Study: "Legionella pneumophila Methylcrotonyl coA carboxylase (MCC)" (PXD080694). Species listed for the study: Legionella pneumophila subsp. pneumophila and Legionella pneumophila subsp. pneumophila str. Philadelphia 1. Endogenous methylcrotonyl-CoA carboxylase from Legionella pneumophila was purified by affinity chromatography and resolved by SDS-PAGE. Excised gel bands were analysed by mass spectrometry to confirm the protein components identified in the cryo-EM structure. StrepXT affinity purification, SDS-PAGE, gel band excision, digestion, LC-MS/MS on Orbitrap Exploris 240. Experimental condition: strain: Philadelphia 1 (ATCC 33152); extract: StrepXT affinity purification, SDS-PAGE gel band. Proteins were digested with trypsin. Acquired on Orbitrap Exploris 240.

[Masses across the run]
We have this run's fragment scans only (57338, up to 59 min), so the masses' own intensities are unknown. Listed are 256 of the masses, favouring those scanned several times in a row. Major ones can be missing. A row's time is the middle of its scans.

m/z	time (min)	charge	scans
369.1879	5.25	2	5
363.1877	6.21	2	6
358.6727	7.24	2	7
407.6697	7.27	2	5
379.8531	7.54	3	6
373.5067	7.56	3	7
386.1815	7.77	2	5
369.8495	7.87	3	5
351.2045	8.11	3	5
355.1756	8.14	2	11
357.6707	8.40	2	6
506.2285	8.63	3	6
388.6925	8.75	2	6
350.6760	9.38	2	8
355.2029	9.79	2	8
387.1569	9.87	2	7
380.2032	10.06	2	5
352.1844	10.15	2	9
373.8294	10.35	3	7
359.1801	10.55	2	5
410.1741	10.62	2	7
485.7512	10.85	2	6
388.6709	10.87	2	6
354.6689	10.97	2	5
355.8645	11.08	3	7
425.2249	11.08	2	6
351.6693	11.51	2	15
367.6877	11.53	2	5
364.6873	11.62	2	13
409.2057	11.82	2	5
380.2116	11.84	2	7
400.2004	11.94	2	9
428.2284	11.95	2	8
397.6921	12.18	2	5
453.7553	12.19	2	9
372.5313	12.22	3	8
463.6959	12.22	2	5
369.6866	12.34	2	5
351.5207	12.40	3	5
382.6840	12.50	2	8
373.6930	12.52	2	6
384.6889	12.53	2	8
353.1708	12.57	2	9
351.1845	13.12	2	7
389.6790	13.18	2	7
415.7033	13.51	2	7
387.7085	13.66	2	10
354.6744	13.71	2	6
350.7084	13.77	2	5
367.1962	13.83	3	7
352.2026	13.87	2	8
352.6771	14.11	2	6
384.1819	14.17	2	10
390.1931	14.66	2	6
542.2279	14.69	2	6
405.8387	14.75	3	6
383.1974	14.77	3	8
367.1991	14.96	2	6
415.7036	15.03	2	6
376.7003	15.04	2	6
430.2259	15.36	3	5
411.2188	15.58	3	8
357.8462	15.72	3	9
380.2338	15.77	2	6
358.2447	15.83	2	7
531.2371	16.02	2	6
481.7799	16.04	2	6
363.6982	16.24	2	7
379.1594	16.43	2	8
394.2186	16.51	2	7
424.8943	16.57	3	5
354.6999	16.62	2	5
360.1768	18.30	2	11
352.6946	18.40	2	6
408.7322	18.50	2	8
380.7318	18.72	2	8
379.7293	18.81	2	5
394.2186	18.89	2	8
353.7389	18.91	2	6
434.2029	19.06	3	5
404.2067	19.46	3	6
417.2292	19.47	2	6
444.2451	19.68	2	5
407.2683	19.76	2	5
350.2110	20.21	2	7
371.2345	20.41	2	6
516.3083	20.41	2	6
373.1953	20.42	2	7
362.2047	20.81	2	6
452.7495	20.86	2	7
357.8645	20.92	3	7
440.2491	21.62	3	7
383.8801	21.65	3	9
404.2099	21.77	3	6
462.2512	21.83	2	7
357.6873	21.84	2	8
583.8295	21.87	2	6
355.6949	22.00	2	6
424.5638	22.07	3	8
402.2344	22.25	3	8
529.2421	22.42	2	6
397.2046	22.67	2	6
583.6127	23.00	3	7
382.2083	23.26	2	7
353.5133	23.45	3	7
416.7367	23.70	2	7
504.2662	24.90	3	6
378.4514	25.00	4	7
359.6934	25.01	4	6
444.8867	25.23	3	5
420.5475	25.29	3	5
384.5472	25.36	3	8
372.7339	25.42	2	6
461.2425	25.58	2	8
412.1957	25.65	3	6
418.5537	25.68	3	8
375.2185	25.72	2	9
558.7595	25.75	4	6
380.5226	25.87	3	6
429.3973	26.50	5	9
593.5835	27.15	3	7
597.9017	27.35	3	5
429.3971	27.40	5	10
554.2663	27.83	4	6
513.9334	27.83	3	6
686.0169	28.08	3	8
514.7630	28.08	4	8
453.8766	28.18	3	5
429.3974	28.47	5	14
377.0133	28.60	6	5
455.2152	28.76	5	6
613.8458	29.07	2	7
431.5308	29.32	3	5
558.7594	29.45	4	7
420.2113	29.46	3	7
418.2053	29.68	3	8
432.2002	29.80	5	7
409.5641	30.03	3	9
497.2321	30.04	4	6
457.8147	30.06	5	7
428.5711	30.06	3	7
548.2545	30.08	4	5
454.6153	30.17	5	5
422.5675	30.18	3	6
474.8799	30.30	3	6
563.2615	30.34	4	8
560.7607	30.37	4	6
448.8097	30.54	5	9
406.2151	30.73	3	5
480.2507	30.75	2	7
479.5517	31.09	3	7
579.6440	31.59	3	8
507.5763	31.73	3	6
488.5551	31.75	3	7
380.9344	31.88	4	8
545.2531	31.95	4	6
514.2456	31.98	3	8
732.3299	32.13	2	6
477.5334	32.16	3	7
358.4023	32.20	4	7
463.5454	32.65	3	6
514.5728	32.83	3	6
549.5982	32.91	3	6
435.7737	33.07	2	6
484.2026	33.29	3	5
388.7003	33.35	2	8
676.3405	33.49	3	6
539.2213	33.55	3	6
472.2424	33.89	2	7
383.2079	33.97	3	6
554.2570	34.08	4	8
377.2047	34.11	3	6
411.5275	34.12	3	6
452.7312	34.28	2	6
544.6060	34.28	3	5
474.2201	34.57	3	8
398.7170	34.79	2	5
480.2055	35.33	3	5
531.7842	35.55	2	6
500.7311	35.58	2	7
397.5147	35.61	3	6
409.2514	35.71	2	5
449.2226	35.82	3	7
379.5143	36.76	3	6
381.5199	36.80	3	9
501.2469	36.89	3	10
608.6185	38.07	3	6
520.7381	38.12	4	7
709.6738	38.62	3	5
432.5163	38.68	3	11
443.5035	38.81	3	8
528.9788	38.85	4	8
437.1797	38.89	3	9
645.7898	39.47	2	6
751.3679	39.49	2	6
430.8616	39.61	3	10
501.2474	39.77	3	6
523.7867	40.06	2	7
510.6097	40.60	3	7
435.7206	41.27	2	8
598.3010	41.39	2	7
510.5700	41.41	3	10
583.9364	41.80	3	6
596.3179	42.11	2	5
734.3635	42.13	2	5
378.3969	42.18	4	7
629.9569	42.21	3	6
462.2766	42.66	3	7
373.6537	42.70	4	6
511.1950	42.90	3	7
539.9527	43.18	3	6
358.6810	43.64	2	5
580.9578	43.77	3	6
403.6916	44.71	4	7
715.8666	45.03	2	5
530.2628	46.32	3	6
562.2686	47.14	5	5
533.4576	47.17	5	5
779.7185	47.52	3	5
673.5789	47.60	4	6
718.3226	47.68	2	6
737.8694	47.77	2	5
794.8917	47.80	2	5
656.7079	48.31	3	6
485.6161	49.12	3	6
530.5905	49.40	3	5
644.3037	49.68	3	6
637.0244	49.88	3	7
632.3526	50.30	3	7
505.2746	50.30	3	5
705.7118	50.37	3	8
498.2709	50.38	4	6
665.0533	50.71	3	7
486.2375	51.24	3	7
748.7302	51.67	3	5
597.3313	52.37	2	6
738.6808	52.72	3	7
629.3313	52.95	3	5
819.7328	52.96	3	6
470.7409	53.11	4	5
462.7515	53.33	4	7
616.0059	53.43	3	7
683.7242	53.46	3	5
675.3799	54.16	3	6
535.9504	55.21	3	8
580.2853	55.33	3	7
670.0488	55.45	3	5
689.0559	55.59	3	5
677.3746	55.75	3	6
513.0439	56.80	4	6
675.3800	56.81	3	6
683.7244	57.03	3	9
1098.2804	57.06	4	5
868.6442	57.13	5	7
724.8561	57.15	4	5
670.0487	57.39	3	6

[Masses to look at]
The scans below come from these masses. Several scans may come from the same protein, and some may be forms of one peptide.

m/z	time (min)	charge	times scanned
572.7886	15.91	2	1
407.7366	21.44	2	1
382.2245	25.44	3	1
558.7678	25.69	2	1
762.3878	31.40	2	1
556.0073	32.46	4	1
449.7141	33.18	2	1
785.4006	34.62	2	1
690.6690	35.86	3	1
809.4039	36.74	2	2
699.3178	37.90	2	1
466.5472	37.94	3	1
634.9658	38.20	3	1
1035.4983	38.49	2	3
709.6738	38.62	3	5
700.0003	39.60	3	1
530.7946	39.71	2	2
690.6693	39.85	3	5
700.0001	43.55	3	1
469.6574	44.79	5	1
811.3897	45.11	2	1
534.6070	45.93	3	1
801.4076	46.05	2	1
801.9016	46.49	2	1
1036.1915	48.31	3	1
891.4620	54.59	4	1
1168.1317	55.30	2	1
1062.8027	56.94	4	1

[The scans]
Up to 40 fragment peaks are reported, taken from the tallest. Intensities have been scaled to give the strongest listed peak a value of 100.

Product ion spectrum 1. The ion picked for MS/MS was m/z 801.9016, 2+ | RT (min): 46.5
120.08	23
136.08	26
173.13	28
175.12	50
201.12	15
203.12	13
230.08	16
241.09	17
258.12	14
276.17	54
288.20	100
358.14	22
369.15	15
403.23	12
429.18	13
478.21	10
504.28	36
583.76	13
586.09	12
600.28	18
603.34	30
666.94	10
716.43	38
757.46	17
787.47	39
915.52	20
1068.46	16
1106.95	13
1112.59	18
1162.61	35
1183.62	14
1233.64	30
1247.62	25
Suggested sequence: NN[Deamidated]QANMQALITDLR [0.65] or N[Deamidated]NQANMQALITDLR [0.35]
Same sequence; the site is what is uncertain.
Identified fragments for the first candidate: {"y1": 175.12, "b2": 230.08, "y2": 288.20, "b3": 358.14, "y3": 403.23, "b4": 429.18, "y4": 504.28}

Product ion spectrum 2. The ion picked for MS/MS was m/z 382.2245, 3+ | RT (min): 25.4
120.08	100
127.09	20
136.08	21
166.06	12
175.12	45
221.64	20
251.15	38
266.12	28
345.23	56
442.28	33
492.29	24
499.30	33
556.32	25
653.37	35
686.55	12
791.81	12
Suggested sequence: LLHQPGGPGIR [0.99]
Identified fragments: {"y1": 175.12, "y4²⁺": 221.64, "int(LH)": 251.15, "int(HQ)": 266.12, "y3": 345.23, "y4": 442.28, "b4": 492.29, "y5": 499.30, "y6": 556.32, "y7": 653.37}

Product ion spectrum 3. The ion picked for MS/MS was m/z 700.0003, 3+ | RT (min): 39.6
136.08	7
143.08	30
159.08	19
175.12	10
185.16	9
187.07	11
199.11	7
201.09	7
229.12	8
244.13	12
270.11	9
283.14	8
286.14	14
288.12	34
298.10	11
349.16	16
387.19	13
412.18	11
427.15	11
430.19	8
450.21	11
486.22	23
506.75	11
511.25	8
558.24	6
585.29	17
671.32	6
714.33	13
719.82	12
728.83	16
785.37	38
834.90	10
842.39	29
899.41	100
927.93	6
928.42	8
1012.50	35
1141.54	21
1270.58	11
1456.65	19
Suggested sequence: AATGEIIS[Formyl]AEELGGAEVHC[Carbamidomethyl]R [0.30]
Identified fragments: {"b2": 143.08, "y1": 175.12, "b3": 244.13, "int(TGE-H2O)": 270.11, "b4-H2O": 283.14, "y4²⁺": 286.14, "int(TGE)": 288.12, "b5-H2O": 412.18, "b5": 430.19, "y15²⁺": 834.90, "y16²⁺": 899.41, "y17²⁺": 927.93}

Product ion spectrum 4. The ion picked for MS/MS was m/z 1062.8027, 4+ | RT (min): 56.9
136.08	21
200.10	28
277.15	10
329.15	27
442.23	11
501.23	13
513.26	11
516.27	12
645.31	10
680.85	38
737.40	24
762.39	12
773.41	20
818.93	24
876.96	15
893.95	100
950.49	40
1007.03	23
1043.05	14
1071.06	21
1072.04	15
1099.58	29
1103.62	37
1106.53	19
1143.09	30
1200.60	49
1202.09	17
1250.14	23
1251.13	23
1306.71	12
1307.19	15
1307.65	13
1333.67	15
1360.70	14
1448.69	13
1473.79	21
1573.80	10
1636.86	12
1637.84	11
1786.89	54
Suggested sequence: AQEIALINHLPC[Carbamidomethyl]IYLVDSGGALLPLQDQVFADKEHFGR [0.75]
Identified fragments: {"immonium Y": 136.08, "b2": 200.10, "int(IY)": 277.15, "b3": 329.15, "b4": 442.23, "b5": 513.26, "y4": 516.27, "y5": 645.31, "b12²⁺": 680.85, "b13²⁺": 737.40, "y21³⁺": 762.39, "y6": 773.41, "b14²⁺": 818.93, "y15²⁺": 893.95, "y16²⁺": 950.49, "y17²⁺": 1007.03, "y19²⁺": 1071.06, "y20²⁺": 1099.58, "b10": 1103.62, "y9": 1106.53, "y21²⁺": 1143.09, "y22²⁺": 1200.60, "y23²⁺": 1250.14, "y11": 1333.67, "b12": 1360.70, "y12": 1448.69, "b13": 1473.79, "b14": 1636.86, "y15": 1786.89}

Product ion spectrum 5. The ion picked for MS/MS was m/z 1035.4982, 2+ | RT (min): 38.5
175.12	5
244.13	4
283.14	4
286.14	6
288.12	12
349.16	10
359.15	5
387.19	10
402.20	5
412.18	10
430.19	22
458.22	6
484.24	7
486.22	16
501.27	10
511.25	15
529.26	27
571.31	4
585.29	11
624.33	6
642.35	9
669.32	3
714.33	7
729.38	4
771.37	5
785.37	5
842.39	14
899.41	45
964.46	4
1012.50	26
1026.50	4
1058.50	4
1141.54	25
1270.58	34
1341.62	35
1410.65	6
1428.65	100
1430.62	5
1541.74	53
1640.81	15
Suggested sequence: AATGEIISAEELGGAEVHC[Carbamidomethyl]R [0.90]
Identified fragments: {"y1": 175.12, "b3": 244.13, "b4-H2O": 283.14, "a5": 402.20, "b5-H2O": 412.18, "b5": 430.19, "y18²⁺": 964.46, "precursor-H2O²⁺": 1026.50, "y15": 1640.81}

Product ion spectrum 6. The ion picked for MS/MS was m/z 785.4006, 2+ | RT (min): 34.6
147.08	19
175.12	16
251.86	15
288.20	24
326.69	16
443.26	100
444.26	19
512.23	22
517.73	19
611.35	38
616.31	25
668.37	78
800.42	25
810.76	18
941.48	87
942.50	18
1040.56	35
Suggested sequence: LADETVC[Carbamidomethyl]IGPAPAQK [0.90]
Identified fragments: {"y4": 443.26, "b5-H2O": 512.23, "y6": 611.35, "y7": 668.37, "y9": 941.48, "y10": 1040.56}

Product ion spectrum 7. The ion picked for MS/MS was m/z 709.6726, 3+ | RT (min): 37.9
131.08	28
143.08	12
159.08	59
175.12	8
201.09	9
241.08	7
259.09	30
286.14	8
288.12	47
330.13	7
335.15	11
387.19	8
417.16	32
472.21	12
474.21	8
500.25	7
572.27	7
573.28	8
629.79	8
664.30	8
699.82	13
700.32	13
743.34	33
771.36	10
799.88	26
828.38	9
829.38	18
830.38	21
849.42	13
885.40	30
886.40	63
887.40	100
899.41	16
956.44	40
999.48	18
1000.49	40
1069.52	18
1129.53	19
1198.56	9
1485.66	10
Suggested sequence: AATGEIISAE[Carbamidomethyl]ELGGAEVHC[Carbamidomethyl]R [0.20] or AATGEIISAEE[Carbamidomethyl]LGGAEVHC[Carbamidomethyl]R [0.20] or AATGE[Carbamidomethyl]IISAEELGGAEVHC[Carbamidomethyl]R [0.10]
Same sequence; the site is what is uncertain.
Identified fragments for the first candidate: {"b2": 143.08, "y1": 175.12, "y4²⁺": 286.14, "int(TGE)": 288.12, "y2": 335.15, "y3": 472.21, "y5": 700.32, "y6": 771.36, "y7": 828.38, "y15²⁺": 849.42, "y8": 885.40, "b10": 1000.49, "b11": 1129.53}

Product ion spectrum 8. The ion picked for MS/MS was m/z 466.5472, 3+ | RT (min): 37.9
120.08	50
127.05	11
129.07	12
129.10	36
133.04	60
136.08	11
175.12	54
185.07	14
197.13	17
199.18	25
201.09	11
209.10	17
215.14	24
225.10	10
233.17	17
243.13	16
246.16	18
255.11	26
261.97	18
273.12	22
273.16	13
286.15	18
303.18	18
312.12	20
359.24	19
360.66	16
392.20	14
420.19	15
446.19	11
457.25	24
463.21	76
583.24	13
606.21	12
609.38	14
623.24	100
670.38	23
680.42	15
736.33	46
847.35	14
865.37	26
Suggested sequence: GSQFIELC[Carbamidomethyl]C[Carbamidomethyl]QR [0.75]
Identified fragments: {"immonium F": 120.08, "b2-H2O": 127.05, "immonium C(cam)": 133.04, "y1": 175.12, "int(IE-CO)": 215.14, "int(IE)": 243.13, "b3-H2O": 255.11, "b3": 273.12, "y2-NH3": 286.15, "y2": 303.18, "y4²⁺": 312.12, "b4": 420.19, "y3": 463.21, "y4-NH3": 606.21, "y4": 623.24, "y5": 736.33, "y6-H2O": 847.35, "y6": 865.37}

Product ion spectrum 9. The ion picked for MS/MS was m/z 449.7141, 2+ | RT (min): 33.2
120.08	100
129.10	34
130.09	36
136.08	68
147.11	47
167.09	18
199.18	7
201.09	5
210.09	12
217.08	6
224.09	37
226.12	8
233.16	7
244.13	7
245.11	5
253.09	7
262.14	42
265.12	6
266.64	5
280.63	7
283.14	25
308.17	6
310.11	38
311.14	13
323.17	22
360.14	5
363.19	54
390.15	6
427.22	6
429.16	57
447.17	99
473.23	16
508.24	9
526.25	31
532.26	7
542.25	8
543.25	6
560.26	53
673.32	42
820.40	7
Suggested sequence: not identified

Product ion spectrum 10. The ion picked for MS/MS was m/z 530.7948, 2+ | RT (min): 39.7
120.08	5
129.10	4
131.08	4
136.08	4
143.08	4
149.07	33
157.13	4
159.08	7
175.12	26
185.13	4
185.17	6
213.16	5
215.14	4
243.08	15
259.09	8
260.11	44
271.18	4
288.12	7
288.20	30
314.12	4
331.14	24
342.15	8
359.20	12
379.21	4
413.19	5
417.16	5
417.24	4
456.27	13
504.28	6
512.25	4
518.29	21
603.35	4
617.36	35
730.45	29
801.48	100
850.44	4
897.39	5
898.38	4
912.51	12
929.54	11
Suggested sequence: MQALITDLR [0.99]
Identified fragments: {"int(AL-CO)": 157.13, "y1": 175.12, "int(AL)": 185.13, "int(IT)": 215.14, "b2-NH3": 243.08, "b2": 260.11, "y2-NH3": 271.18, "y2": 288.20, "b3-NH3": 314.12, "b3": 331.14, "y8-H2O²⁺": 456.27, "y4": 504.28, "y5": 617.36, "y6": 730.45, "y7": 801.48, "y8-NH3": 912.51, "y8": 929.54}

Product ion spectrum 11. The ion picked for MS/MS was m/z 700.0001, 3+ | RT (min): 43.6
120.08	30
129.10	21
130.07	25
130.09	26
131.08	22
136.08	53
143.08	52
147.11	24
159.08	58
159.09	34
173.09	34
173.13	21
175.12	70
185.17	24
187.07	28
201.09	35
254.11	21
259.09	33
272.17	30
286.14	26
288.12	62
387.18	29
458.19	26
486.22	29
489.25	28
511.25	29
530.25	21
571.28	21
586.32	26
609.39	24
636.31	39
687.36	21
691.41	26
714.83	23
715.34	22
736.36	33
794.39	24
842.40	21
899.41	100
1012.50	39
Suggested sequence: AAT[Formyl]GEIISAEELGGAEVHC[Carbamidomethyl]R [0.30]
Identified fragments: {"b2": 143.08, "y1": 175.12, "b3-H2O": 254.11, "y4²⁺": 286.14, "b5": 458.19, "b6": 571.28}

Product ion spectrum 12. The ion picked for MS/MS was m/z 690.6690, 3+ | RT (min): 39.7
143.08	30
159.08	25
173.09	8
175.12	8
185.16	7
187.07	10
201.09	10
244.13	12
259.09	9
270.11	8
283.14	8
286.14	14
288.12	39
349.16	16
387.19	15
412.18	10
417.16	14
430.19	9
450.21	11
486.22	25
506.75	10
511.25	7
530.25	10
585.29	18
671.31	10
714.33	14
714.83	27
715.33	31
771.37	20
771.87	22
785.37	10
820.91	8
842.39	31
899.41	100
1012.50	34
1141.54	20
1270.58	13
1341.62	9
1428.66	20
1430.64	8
Same neutral mass as scan 5, in a different charge state. Recurring here: scan 5's b3, b5 and y1.
Suggested sequence: AATGEIISAEELGGAEVHC[Carbamidomethyl]R [0.90]
Identified fragments: {"b2": 143.08, "y1": 175.12, "b3": 244.13, "b4-H2O": 283.14, "y4²⁺": 286.14, "b5-H2O": 412.18, "b5": 430.19, "y15²⁺": 820.91}

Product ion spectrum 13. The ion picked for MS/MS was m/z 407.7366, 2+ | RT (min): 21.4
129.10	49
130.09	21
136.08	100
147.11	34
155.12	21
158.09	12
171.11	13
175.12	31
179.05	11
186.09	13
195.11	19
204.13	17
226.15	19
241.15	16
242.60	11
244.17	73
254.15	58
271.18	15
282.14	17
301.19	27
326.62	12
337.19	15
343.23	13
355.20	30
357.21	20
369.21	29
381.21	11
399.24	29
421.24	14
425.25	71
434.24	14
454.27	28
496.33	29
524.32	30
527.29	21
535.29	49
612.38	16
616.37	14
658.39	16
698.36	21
Suggested sequence: TPAIVEGK [0.90]
Identified fragments: {"y1-H2O": 129.10, "y1-NH3": 130.09, "y1": 147.11, "a2": 171.11, "y2": 204.13, "y7²⁺": 357.21, "y6": 616.37}

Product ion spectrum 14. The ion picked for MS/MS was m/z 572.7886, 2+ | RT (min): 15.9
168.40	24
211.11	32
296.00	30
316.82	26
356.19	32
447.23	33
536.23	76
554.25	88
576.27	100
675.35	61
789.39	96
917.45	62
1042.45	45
Suggested sequence: LNQNVENTGR [0.99]
Identified fragments: {"b2-NH3": 211.11, "b3": 356.19, "y4": 447.23, "y5": 576.27, "y6": 675.35, "y7": 789.39, "y8": 917.45}

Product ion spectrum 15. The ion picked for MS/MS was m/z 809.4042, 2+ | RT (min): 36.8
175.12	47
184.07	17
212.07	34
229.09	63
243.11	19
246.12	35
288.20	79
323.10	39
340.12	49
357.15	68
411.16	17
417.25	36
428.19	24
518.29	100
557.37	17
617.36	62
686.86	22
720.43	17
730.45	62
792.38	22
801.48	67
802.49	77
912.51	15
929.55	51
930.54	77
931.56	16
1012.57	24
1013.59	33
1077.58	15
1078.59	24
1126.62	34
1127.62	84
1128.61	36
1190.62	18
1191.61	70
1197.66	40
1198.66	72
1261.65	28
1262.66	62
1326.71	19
Compared with scan 10, the neutral mass is about 557.22 Da heavier. Recurring here: scan 10's y1, y2, y5, y6, y7 and y8.
Suggested sequence: NNQANM[Oxidation]QALITDLR [0.99]
Identified fragments: {"y1": 175.12, "b2-NH3": 212.07, "b2": 229.09, "int(NQ)": 243.11, "y2": 288.20, "b3-NH3": 340.12, "b3": 357.15, "b4-NH3": 411.16, "b4": 428.19, "y5": 617.36, "y6": 730.45, "y7": 801.48, "y8-NH3": 912.51, "y8": 929.55, "y9-CH4SO": 1012.57, "y10-CH4SO": 1126.62, "y10": 1190.62, "y11-CH4SO": 1197.66, "y11": 1261.65}

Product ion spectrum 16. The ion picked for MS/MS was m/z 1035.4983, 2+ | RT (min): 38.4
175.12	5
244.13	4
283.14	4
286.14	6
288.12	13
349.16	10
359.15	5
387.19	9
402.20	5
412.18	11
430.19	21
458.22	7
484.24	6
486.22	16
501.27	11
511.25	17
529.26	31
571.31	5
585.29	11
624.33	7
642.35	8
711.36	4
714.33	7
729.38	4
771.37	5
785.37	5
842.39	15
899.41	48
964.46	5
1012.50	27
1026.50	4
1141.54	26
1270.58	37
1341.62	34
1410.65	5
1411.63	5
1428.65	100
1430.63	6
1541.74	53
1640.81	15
Same precursor as scan 5 and at about the same time. The peaks in common include scan 5's b3, b5, y1, y15 and y18²⁺.
Suggested sequence: AATGEIISAEELGGAEVHC[Carbamidomethyl]R [0.60]
Identified fragments: {"y1": 175.12, "b3": 244.13, "b4-H2O": 283.14, "a5": 402.20, "b5-H2O": 412.18, "b5": 430.19, "y18²⁺": 964.46, "precursor-H2O²⁺": 1026.50, "y15": 1640.81}

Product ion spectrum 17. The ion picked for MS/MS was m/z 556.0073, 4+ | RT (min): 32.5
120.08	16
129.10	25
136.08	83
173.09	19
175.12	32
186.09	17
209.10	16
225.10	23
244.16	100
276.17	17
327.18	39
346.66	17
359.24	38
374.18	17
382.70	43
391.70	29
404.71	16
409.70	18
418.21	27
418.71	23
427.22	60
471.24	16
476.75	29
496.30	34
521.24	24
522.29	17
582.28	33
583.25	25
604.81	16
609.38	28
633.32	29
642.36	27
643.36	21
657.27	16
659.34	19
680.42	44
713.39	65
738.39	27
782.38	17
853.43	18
Suggested sequence: not identified

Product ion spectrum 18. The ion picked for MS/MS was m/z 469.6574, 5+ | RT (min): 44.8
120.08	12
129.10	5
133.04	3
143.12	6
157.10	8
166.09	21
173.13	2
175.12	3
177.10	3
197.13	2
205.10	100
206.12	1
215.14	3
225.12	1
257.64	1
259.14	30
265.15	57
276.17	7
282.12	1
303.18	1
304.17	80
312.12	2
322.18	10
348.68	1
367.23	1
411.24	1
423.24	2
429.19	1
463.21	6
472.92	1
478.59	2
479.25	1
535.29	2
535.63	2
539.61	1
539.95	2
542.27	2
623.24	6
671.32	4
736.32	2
Suggested sequence: unidentified
Part of the spectrum fits: GSHFIELC[Carbamidomethyl]C[Carbamidomethyl]QR, charge 3, m/z 469.55; its peaks: y1 175.12, b3 282.12, y2 303.18, b4 429.19, y3 463.21, b5 542.27, y4 623.24, b6 671.32, y5 736.32

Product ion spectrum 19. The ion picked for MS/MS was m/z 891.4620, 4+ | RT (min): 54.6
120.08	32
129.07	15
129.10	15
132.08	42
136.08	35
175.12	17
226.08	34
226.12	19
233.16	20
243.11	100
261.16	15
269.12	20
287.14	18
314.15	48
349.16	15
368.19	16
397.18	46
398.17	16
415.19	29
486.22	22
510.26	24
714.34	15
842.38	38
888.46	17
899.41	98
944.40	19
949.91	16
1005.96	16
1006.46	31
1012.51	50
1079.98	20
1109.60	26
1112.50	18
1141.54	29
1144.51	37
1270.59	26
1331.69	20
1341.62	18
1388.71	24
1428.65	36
Suggested sequence: unknown

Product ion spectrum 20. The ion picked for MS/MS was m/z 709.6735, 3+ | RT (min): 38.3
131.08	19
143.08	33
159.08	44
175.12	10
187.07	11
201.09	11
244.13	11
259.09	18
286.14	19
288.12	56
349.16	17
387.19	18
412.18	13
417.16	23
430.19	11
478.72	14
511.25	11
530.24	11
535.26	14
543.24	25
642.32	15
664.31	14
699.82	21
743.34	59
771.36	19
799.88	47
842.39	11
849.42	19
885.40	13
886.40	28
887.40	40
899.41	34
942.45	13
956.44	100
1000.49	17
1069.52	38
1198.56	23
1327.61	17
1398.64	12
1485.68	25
Suggested sequence: unassigned

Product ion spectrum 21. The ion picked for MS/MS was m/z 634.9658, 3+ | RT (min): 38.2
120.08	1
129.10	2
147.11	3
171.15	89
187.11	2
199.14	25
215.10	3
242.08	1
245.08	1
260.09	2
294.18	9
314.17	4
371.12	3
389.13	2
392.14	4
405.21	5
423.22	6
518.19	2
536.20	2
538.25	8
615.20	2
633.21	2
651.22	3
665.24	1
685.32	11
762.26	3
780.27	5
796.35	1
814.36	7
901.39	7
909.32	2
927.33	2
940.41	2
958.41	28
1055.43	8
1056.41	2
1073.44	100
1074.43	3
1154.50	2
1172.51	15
Suggested sequence: EIIARM[Oxidation]VDGSEFDEFK via the M+1 peak [0.90]
Identified fragments: {"immonium F": 120.08, "y1-H2O": 129.10, "y1": 147.11, "int(VD-CO)": 187.11, "int(VD)": 215.10, "int(DGS-H2O)": 242.08, "int(DE)": 245.08, "int(DGS)": 260.09, "y2": 294.18, "int(DGSE)": 389.13, "int(EFD)": 392.14, "y3-H2O": 405.21, "y3": 423.22, "y4": 538.25, "y5": 685.32, "y6-H2O": 796.35, "y6": 814.36, "y7": 901.39, "y8-H2O": 940.41, "y8": 958.41, "y9-H2O": 1055.43, "y9-NH3": 1056.41, "y9": 1073.44, "y10-H2O": 1154.50, "y10": 1172.51}

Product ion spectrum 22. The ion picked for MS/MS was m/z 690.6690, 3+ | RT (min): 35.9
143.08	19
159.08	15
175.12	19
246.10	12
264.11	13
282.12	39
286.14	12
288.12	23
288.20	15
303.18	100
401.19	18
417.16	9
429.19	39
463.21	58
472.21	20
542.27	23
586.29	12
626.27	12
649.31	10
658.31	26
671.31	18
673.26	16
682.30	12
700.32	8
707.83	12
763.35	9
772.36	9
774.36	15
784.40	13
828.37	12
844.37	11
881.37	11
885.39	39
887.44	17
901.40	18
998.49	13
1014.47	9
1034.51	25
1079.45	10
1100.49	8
The same precursor as scan 12, but 4 min earlier. Shared peaks include scan 12's b2, y1 and y4²⁺.
Suggested sequence: AATGEIISAEELGGAEVHC[Carbamidomethyl]R [0.90]
Identified fragments: {"b2": 143.08, "y1": 175.12, "y4²⁺": 286.14, "int(TGE)": 288.12, "y3": 472.21, "y5-H2O": 682.30, "y5": 700.32, "y13²⁺": 707.83, "y7": 828.37, "y8": 885.39, "y9": 998.49}

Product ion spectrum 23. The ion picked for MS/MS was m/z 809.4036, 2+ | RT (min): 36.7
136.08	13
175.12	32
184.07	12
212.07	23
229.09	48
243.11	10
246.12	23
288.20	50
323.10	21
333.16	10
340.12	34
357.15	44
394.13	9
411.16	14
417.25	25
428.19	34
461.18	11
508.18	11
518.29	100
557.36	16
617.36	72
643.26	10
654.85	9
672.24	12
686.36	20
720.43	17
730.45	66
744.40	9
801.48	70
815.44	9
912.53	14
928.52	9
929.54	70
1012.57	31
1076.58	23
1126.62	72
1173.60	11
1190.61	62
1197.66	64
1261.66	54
Same precursor as scan 15 and at about the same time. The peaks in common include that scan's y1, y2, y5, y6, y7, y8, y10 and y11.
Suggested sequence: NNQANM[Oxidation]QALITDLR [0.99]
Identified fragments: {"y1": 175.12, "b2-NH3": 212.07, "b2": 229.09, "int(NQ)": 243.11, "y2": 288.20, "b3-NH3": 340.12, "b3": 357.15, "b4-NH3": 411.16, "b4": 428.19, "int(QANM[Oxidation])": 461.18, "y5": 617.36, "b6-NH3": 672.24, "y12-H2O²⁺": 686.36, "y6": 730.45, "y7": 801.48, "y8": 929.54, "y9-CH4SO": 1012.57, "y9": 1076.58, "y10-CH4SO": 1126.62, "y10-NH3": 1173.60, "y10": 1190.61, "y11-CH4SO": 1197.66, "y11": 1261.66}

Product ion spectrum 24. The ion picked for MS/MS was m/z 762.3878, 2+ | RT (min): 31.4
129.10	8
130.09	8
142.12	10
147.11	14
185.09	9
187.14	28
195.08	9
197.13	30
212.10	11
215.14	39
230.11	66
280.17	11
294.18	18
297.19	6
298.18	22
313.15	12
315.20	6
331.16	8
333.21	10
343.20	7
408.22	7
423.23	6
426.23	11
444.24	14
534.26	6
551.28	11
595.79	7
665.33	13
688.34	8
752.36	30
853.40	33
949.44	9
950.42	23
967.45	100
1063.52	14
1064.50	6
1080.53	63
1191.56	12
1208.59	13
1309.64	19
Suggested sequence: no reliable match

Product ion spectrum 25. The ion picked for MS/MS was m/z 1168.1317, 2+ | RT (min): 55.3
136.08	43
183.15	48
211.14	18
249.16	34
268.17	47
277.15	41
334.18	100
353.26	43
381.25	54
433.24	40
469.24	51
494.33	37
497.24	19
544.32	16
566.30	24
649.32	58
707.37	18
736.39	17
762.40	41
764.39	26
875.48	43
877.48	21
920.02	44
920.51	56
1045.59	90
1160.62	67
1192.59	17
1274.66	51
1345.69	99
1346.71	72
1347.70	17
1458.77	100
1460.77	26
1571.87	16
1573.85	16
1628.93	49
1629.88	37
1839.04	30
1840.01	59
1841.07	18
Suggested sequence: LYGYPIGIIANNGILFS[Dehydrated]ESALK [0.15] or LYGYPIGIIANNGILFSES[Dehydrated]ALK [0.15] or LYGYPIGIIANNGILFSE[Dehydrated]SALK [0.05]
Same sequence; the site is what is uncertain.
Identified fragments for the first candidate: {"immonium Y": 136.08, "int(PI-CO)": 183.15, "int(PI)": 211.14, "a2": 249.16, "int(PIG)": 268.17, "b2": 277.15, "b3": 334.18, "a4": 469.24, "int(PIGII)": 494.33, "b4": 497.24, "b6": 707.37, "b7": 764.39, "b8": 877.48, "y18²⁺": 920.02, "y11": 1160.62, "y12": 1274.66, "y13": 1345.69, "b13": 1346.71, "y14": 1458.77, "y15": 1571.87, "y16": 1628.93, "y18": 1839.04}

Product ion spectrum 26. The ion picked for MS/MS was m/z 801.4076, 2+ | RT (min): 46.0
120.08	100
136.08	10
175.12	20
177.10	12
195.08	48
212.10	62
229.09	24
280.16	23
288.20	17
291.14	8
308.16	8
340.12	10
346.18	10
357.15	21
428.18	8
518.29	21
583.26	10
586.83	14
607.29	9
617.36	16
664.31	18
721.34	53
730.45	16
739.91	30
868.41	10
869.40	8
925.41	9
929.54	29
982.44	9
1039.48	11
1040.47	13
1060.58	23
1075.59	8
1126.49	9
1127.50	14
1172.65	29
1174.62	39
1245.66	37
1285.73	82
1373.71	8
Relative to scan 23, the neutral mass is about 15.99 Da lighter. Shared peaks include that scan's b2, b3, b4, y1, y2, y5, y6 and y8. Shifted by that mass: scan 23's y9 to 1060.58, y10 to 1174.62, y11 to 1245.66.
Suggested sequence: NNQANMQALITDLR [0.99]
Identified fragments: {"y1": 175.12, "b2": 229.09, "y2": 288.20, "b3-NH3": 340.12, "b3": 357.15, "b4": 428.18, "y5": 617.36, "y6": 730.45, "y8": 929.54, "y9": 1060.58, "y10": 1174.62, "y11": 1245.66, "y12": 1373.71}

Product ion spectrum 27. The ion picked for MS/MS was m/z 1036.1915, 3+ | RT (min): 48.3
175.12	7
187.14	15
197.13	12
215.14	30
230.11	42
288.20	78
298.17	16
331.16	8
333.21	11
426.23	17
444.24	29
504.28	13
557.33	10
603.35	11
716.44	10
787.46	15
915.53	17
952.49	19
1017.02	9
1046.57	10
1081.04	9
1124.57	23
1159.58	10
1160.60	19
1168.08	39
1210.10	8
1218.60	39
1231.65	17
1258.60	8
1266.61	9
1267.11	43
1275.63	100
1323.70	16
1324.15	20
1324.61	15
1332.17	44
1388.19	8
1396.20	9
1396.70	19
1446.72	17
Suggested sequence: LTTQINTGSQEFKNNQANM[Carbamidomethyl]QALITDLR [0.20] or LTTQINTGSQEFKNNQANMQALITD[Carbamidomethyl]LR [0.10]
Same sequence; the site is what is uncertain.
Identified fragments for the first candidate: {"y1": 175.12, "a2": 187.14, "b2-H2O": 197.13, "b2": 215.14, "int(TQ)": 230.11, "y2": 288.20, "b3-H2O": 298.17, "int(TTQ)": 331.16, "b4-H2O": 426.23, "b4": 444.24, "y4": 504.28, "b5": 557.33, "y20-NH3²⁺": 1159.58, "y20²⁺": 1168.08, "y21-NH3²⁺": 1210.10, "y21²⁺": 1218.60, "y10": 1231.65, "y22-H2O²⁺": 1266.61, "y22-NH3²⁺": 1267.11, "y22²⁺": 1275.63, "y23²⁺": 1332.17, "y24²⁺": 1396.20, "y24²⁺ M+1": 1396.70, "y25²⁺": 1446.72}

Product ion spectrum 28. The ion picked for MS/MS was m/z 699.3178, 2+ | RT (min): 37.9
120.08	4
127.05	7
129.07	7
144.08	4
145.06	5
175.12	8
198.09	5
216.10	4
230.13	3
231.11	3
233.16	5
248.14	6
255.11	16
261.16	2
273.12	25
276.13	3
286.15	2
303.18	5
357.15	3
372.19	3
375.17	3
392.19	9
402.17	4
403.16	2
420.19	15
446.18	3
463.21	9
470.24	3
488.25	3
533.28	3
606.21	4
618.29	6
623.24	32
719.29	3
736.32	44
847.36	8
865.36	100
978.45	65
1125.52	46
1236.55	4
Suggested sequence: GSQFIELC[Carbamidomethyl]C[Carbamidomethyl]QR [0.75]
Identified fragments: {"immonium F": 120.08, "b2-H2O": 127.05, "b2": 145.06, "y1": 175.12, "int(SQ-H2O)": 198.09, "int(SQ)": 216.10, "int(FI-CO)": 233.16, "int(QF-CO)": 248.14, "b3-H2O": 255.11, "int(FI)": 261.16, "b3": 273.12, "int(QF)": 276.13, "y2-NH3": 286.15, "y2": 303.18, "a4": 392.19, "b4-H2O": 402.17, "b4-NH3": 403.16, "b4": 420.19, "y3-NH3": 446.18, "y3": 463.21, "b5": 533.28, "y4-NH3": 606.21, "y9-H2O²⁺": 618.29, "y4": 623.24, "y5": 736.32, "y6-H2O": 847.36, "y6": 865.36, "y7": 978.45, "y8": 1125.52, "y9-NH3": 1236.55}

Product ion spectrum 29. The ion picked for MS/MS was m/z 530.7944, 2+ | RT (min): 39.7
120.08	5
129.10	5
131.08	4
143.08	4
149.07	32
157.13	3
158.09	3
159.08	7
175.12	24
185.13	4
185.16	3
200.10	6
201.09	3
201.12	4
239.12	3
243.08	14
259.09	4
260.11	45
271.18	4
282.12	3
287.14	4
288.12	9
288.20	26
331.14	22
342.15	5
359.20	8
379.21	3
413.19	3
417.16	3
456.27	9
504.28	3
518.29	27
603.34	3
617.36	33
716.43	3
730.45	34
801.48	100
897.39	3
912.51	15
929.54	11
Same precursor as scan 10 and at about the same time. The peaks in common include scan 10's b3, y1, y2, y4, y5, y6, y7 and y8.
Suggested sequence: MQALITDLR [0.99]
Identified fragments: {"int(AL-CO)": 157.13, "y1-NH3": 158.09, "y1": 175.12, "int(AL)": 185.13, "int(QA)": 200.10, "b2-NH3": 243.08, "b2": 260.11, "y2-NH3": 271.18, "y2": 288.20, "b3": 331.14, "y8-H2O²⁺": 456.27, "y4": 504.28, "y5": 617.36, "y6": 730.45, "y7": 801.48, "y8-NH3": 912.51, "y8": 929.54}

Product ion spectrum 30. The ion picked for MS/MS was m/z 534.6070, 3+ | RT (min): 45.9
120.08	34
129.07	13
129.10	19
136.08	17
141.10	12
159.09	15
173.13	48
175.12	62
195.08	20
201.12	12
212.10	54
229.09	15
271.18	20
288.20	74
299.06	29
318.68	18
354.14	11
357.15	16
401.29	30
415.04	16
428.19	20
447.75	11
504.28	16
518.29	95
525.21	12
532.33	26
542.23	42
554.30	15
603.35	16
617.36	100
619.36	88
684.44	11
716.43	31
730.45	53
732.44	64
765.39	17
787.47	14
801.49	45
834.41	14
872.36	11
The same neutral mass as scan 26, at another charge and at about the same time. Shared peaks include scan 26's b2, b3, b4, y1, y2, y5 and y6.
Suggested sequence: NNQANMQALITDLR [0.99]
Identified fragments: {"y1": 175.12, "b2": 229.09, "y2-NH3": 271.18, "y2": 288.20, "b3": 357.15, "b4": 428.19, "y4": 504.28, "b5-NH3": 525.21, "b5": 542.23, "y5": 617.36, "y6": 730.45, "y7": 801.49, "b8": 872.36}

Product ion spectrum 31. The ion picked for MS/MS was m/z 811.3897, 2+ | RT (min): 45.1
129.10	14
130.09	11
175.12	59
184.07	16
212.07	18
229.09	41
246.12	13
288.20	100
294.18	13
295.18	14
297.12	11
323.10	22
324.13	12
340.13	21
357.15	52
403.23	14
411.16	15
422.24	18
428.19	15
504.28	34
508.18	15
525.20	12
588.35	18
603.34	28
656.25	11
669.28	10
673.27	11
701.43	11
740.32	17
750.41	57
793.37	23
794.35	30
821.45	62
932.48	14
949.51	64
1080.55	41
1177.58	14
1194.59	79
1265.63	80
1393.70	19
Suggested sequence: NNQANMQAFVTDLR [0.75]
Identified fragments: {"y1": 175.12, "b2-NH3": 212.07, "b2": 229.09, "y2": 288.20, "b3-NH3": 340.13, "b3": 357.15, "y3": 403.23, "b4-NH3": 411.16, "b4": 428.19, "y4": 504.28, "b5-NH3": 525.20, "y5": 603.34, "b6-NH3": 656.25, "b6": 673.27, "y6": 750.41, "y7": 821.45, "y8-NH3": 932.48, "y8": 949.51, "y9": 1080.55, "y10-NH3": 1177.58, "y10": 1194.59, "y11": 1265.63, "y12": 1393.70}

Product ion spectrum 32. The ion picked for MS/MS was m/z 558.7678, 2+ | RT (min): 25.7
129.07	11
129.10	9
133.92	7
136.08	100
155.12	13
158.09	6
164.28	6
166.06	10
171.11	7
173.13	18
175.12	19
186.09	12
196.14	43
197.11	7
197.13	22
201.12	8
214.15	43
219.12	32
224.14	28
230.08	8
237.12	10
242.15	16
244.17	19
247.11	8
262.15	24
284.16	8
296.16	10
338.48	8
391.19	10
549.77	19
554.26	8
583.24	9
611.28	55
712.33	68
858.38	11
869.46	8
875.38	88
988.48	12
Suggested sequence: QTTPGSPGESR [0.60]
Identified fragments: {"y1-NH3": 158.09, "y1": 175.12, "y2": 262.15, "y3": 391.19, "precursor-H2O²⁺": 549.77, "b6-H2O": 554.26, "y10": 988.48}

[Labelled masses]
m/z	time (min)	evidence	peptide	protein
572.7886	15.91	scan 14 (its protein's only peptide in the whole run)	LNQNVENTGR	Type IV secretion protein Dot (Q5ZSJ0) (rests on one peptide)
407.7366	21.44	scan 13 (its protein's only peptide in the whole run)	TPAIVEGK	legC6 (rests on one peptide)
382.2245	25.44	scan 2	LLHQPGGPGIR	accC
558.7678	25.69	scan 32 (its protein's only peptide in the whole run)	QTTPGSPGESR (uncertain)	obg, if the peptide is right (rests on one peptide)
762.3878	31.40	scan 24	unknown	-
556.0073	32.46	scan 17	unknown	-
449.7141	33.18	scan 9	unknown	-
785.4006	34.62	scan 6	LADETVC[Carbamidomethyl]IGPAPAQK	accC
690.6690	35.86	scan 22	AATGEIISAEELGGAEVHC[Carbamidomethyl]R	a variant or close relative of Propionyl CoA carboxylase beta subunit (Q5ZUH1)
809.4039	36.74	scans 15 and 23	NNQANM[Oxidation]QALITDLR	a variant or close relative of Propionyl CoA carboxylase beta subunit (Q5ZUH1)
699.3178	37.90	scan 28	GSQFIELC[Carbamidomethyl]C[Carbamidomethyl]QR (uncertain)	-
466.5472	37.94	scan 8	GSQFIELC[Carbamidomethyl]C[Carbamidomethyl]QR (uncertain)	-
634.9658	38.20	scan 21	EIIARM[Oxidation]VDGSEFDEFK via the M+1 peak	a variant or close relative of Propionyl CoA carboxylase beta subunit (Q5ZUH1)
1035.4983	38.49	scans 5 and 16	AATGEIISAEELGGAEVHC[Carbamidomethyl]R	a variant or close relative of Propionyl CoA carboxylase beta subunit (Q5ZUH1)
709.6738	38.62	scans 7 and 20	AATGEIISAE[Carbamidomethyl]ELGGAEVHC[Carbamidomethyl]R (only a guess)	a variant or close relative of Propionyl CoA carboxylase beta subunit (Q5ZUH1), if the peptide is right
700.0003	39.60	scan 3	AATGEIIS[Formyl]AEELGGAEVHC[Carbamidomethyl]R (only a guess)	a variant or close relative of Propionyl CoA carboxylase beta subunit (Q5ZUH1), if the peptide is right
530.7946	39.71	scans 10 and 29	MQALITDLR	a variant or close relative of Propionyl CoA carboxylase beta subunit (Q5ZUH1)
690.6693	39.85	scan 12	AATGEIISAEELGGAEVHC[Carbamidomethyl]R	a variant or close relative of Propionyl CoA carboxylase beta subunit (Q5ZUH1)
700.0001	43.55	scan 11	AAT[Formyl]GEIISAEELGGAEVHC[Carbamidomethyl]R (only a guess)	a variant or close relative of Propionyl CoA carboxylase beta subunit (Q5ZUH1), if the peptide is right
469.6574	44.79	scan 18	unknown	-
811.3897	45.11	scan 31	NNQANMQAFVTDLR (uncertain)	-
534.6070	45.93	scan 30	NNQANMQALITDLR	a variant or close relative of Propionyl CoA carboxylase beta subunit (Q5ZUH1)
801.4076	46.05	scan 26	NNQANMQALITDLR	a variant or close relative of Propionyl CoA carboxylase beta subunit (Q5ZUH1)
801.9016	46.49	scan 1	NN[Deamidated]QANMQALITDLR (site uncertain)	a variant or close relative of Propionyl CoA carboxylase beta subunit (Q5ZUH1)
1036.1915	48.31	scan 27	LTTQINTGSQEFKNNQANM[Carbamidomethyl]QALITDLR (only a guess)	a variant or close relative of Propionyl CoA carboxylase beta subunit (Q5ZUH1), if the peptide is right
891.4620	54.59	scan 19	unknown	-
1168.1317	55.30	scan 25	LYGYPIGIIANNGILFS[Dehydrated]ESALK (only a guess)	a variant or close relative of Propionyl CoA carboxylase beta subunit (Q5ZUH1), if the peptide is right
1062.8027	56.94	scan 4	AQEIALINHLPC[Carbamidomethyl]IYLVDSGGALLPLQDQVFADKEHFGR (uncertain)	-

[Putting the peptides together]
- Scans 1, 5, 10, 12, 15, 21, 22, 23, 26, 29 and 30: 4 peptides of Propionyl CoA carboxylase beta subunit (lpg1827, Q5ZUH1) or of its close relatives. Scans 3, 7, 11, 16, 25 and 27 may belong here too.
- Scans 2 and 6: 2 peptides of Biotin carboxylase (accC, Q5ZYB0). These scans cover residues 46-60 and 358-368 of its 449 residues.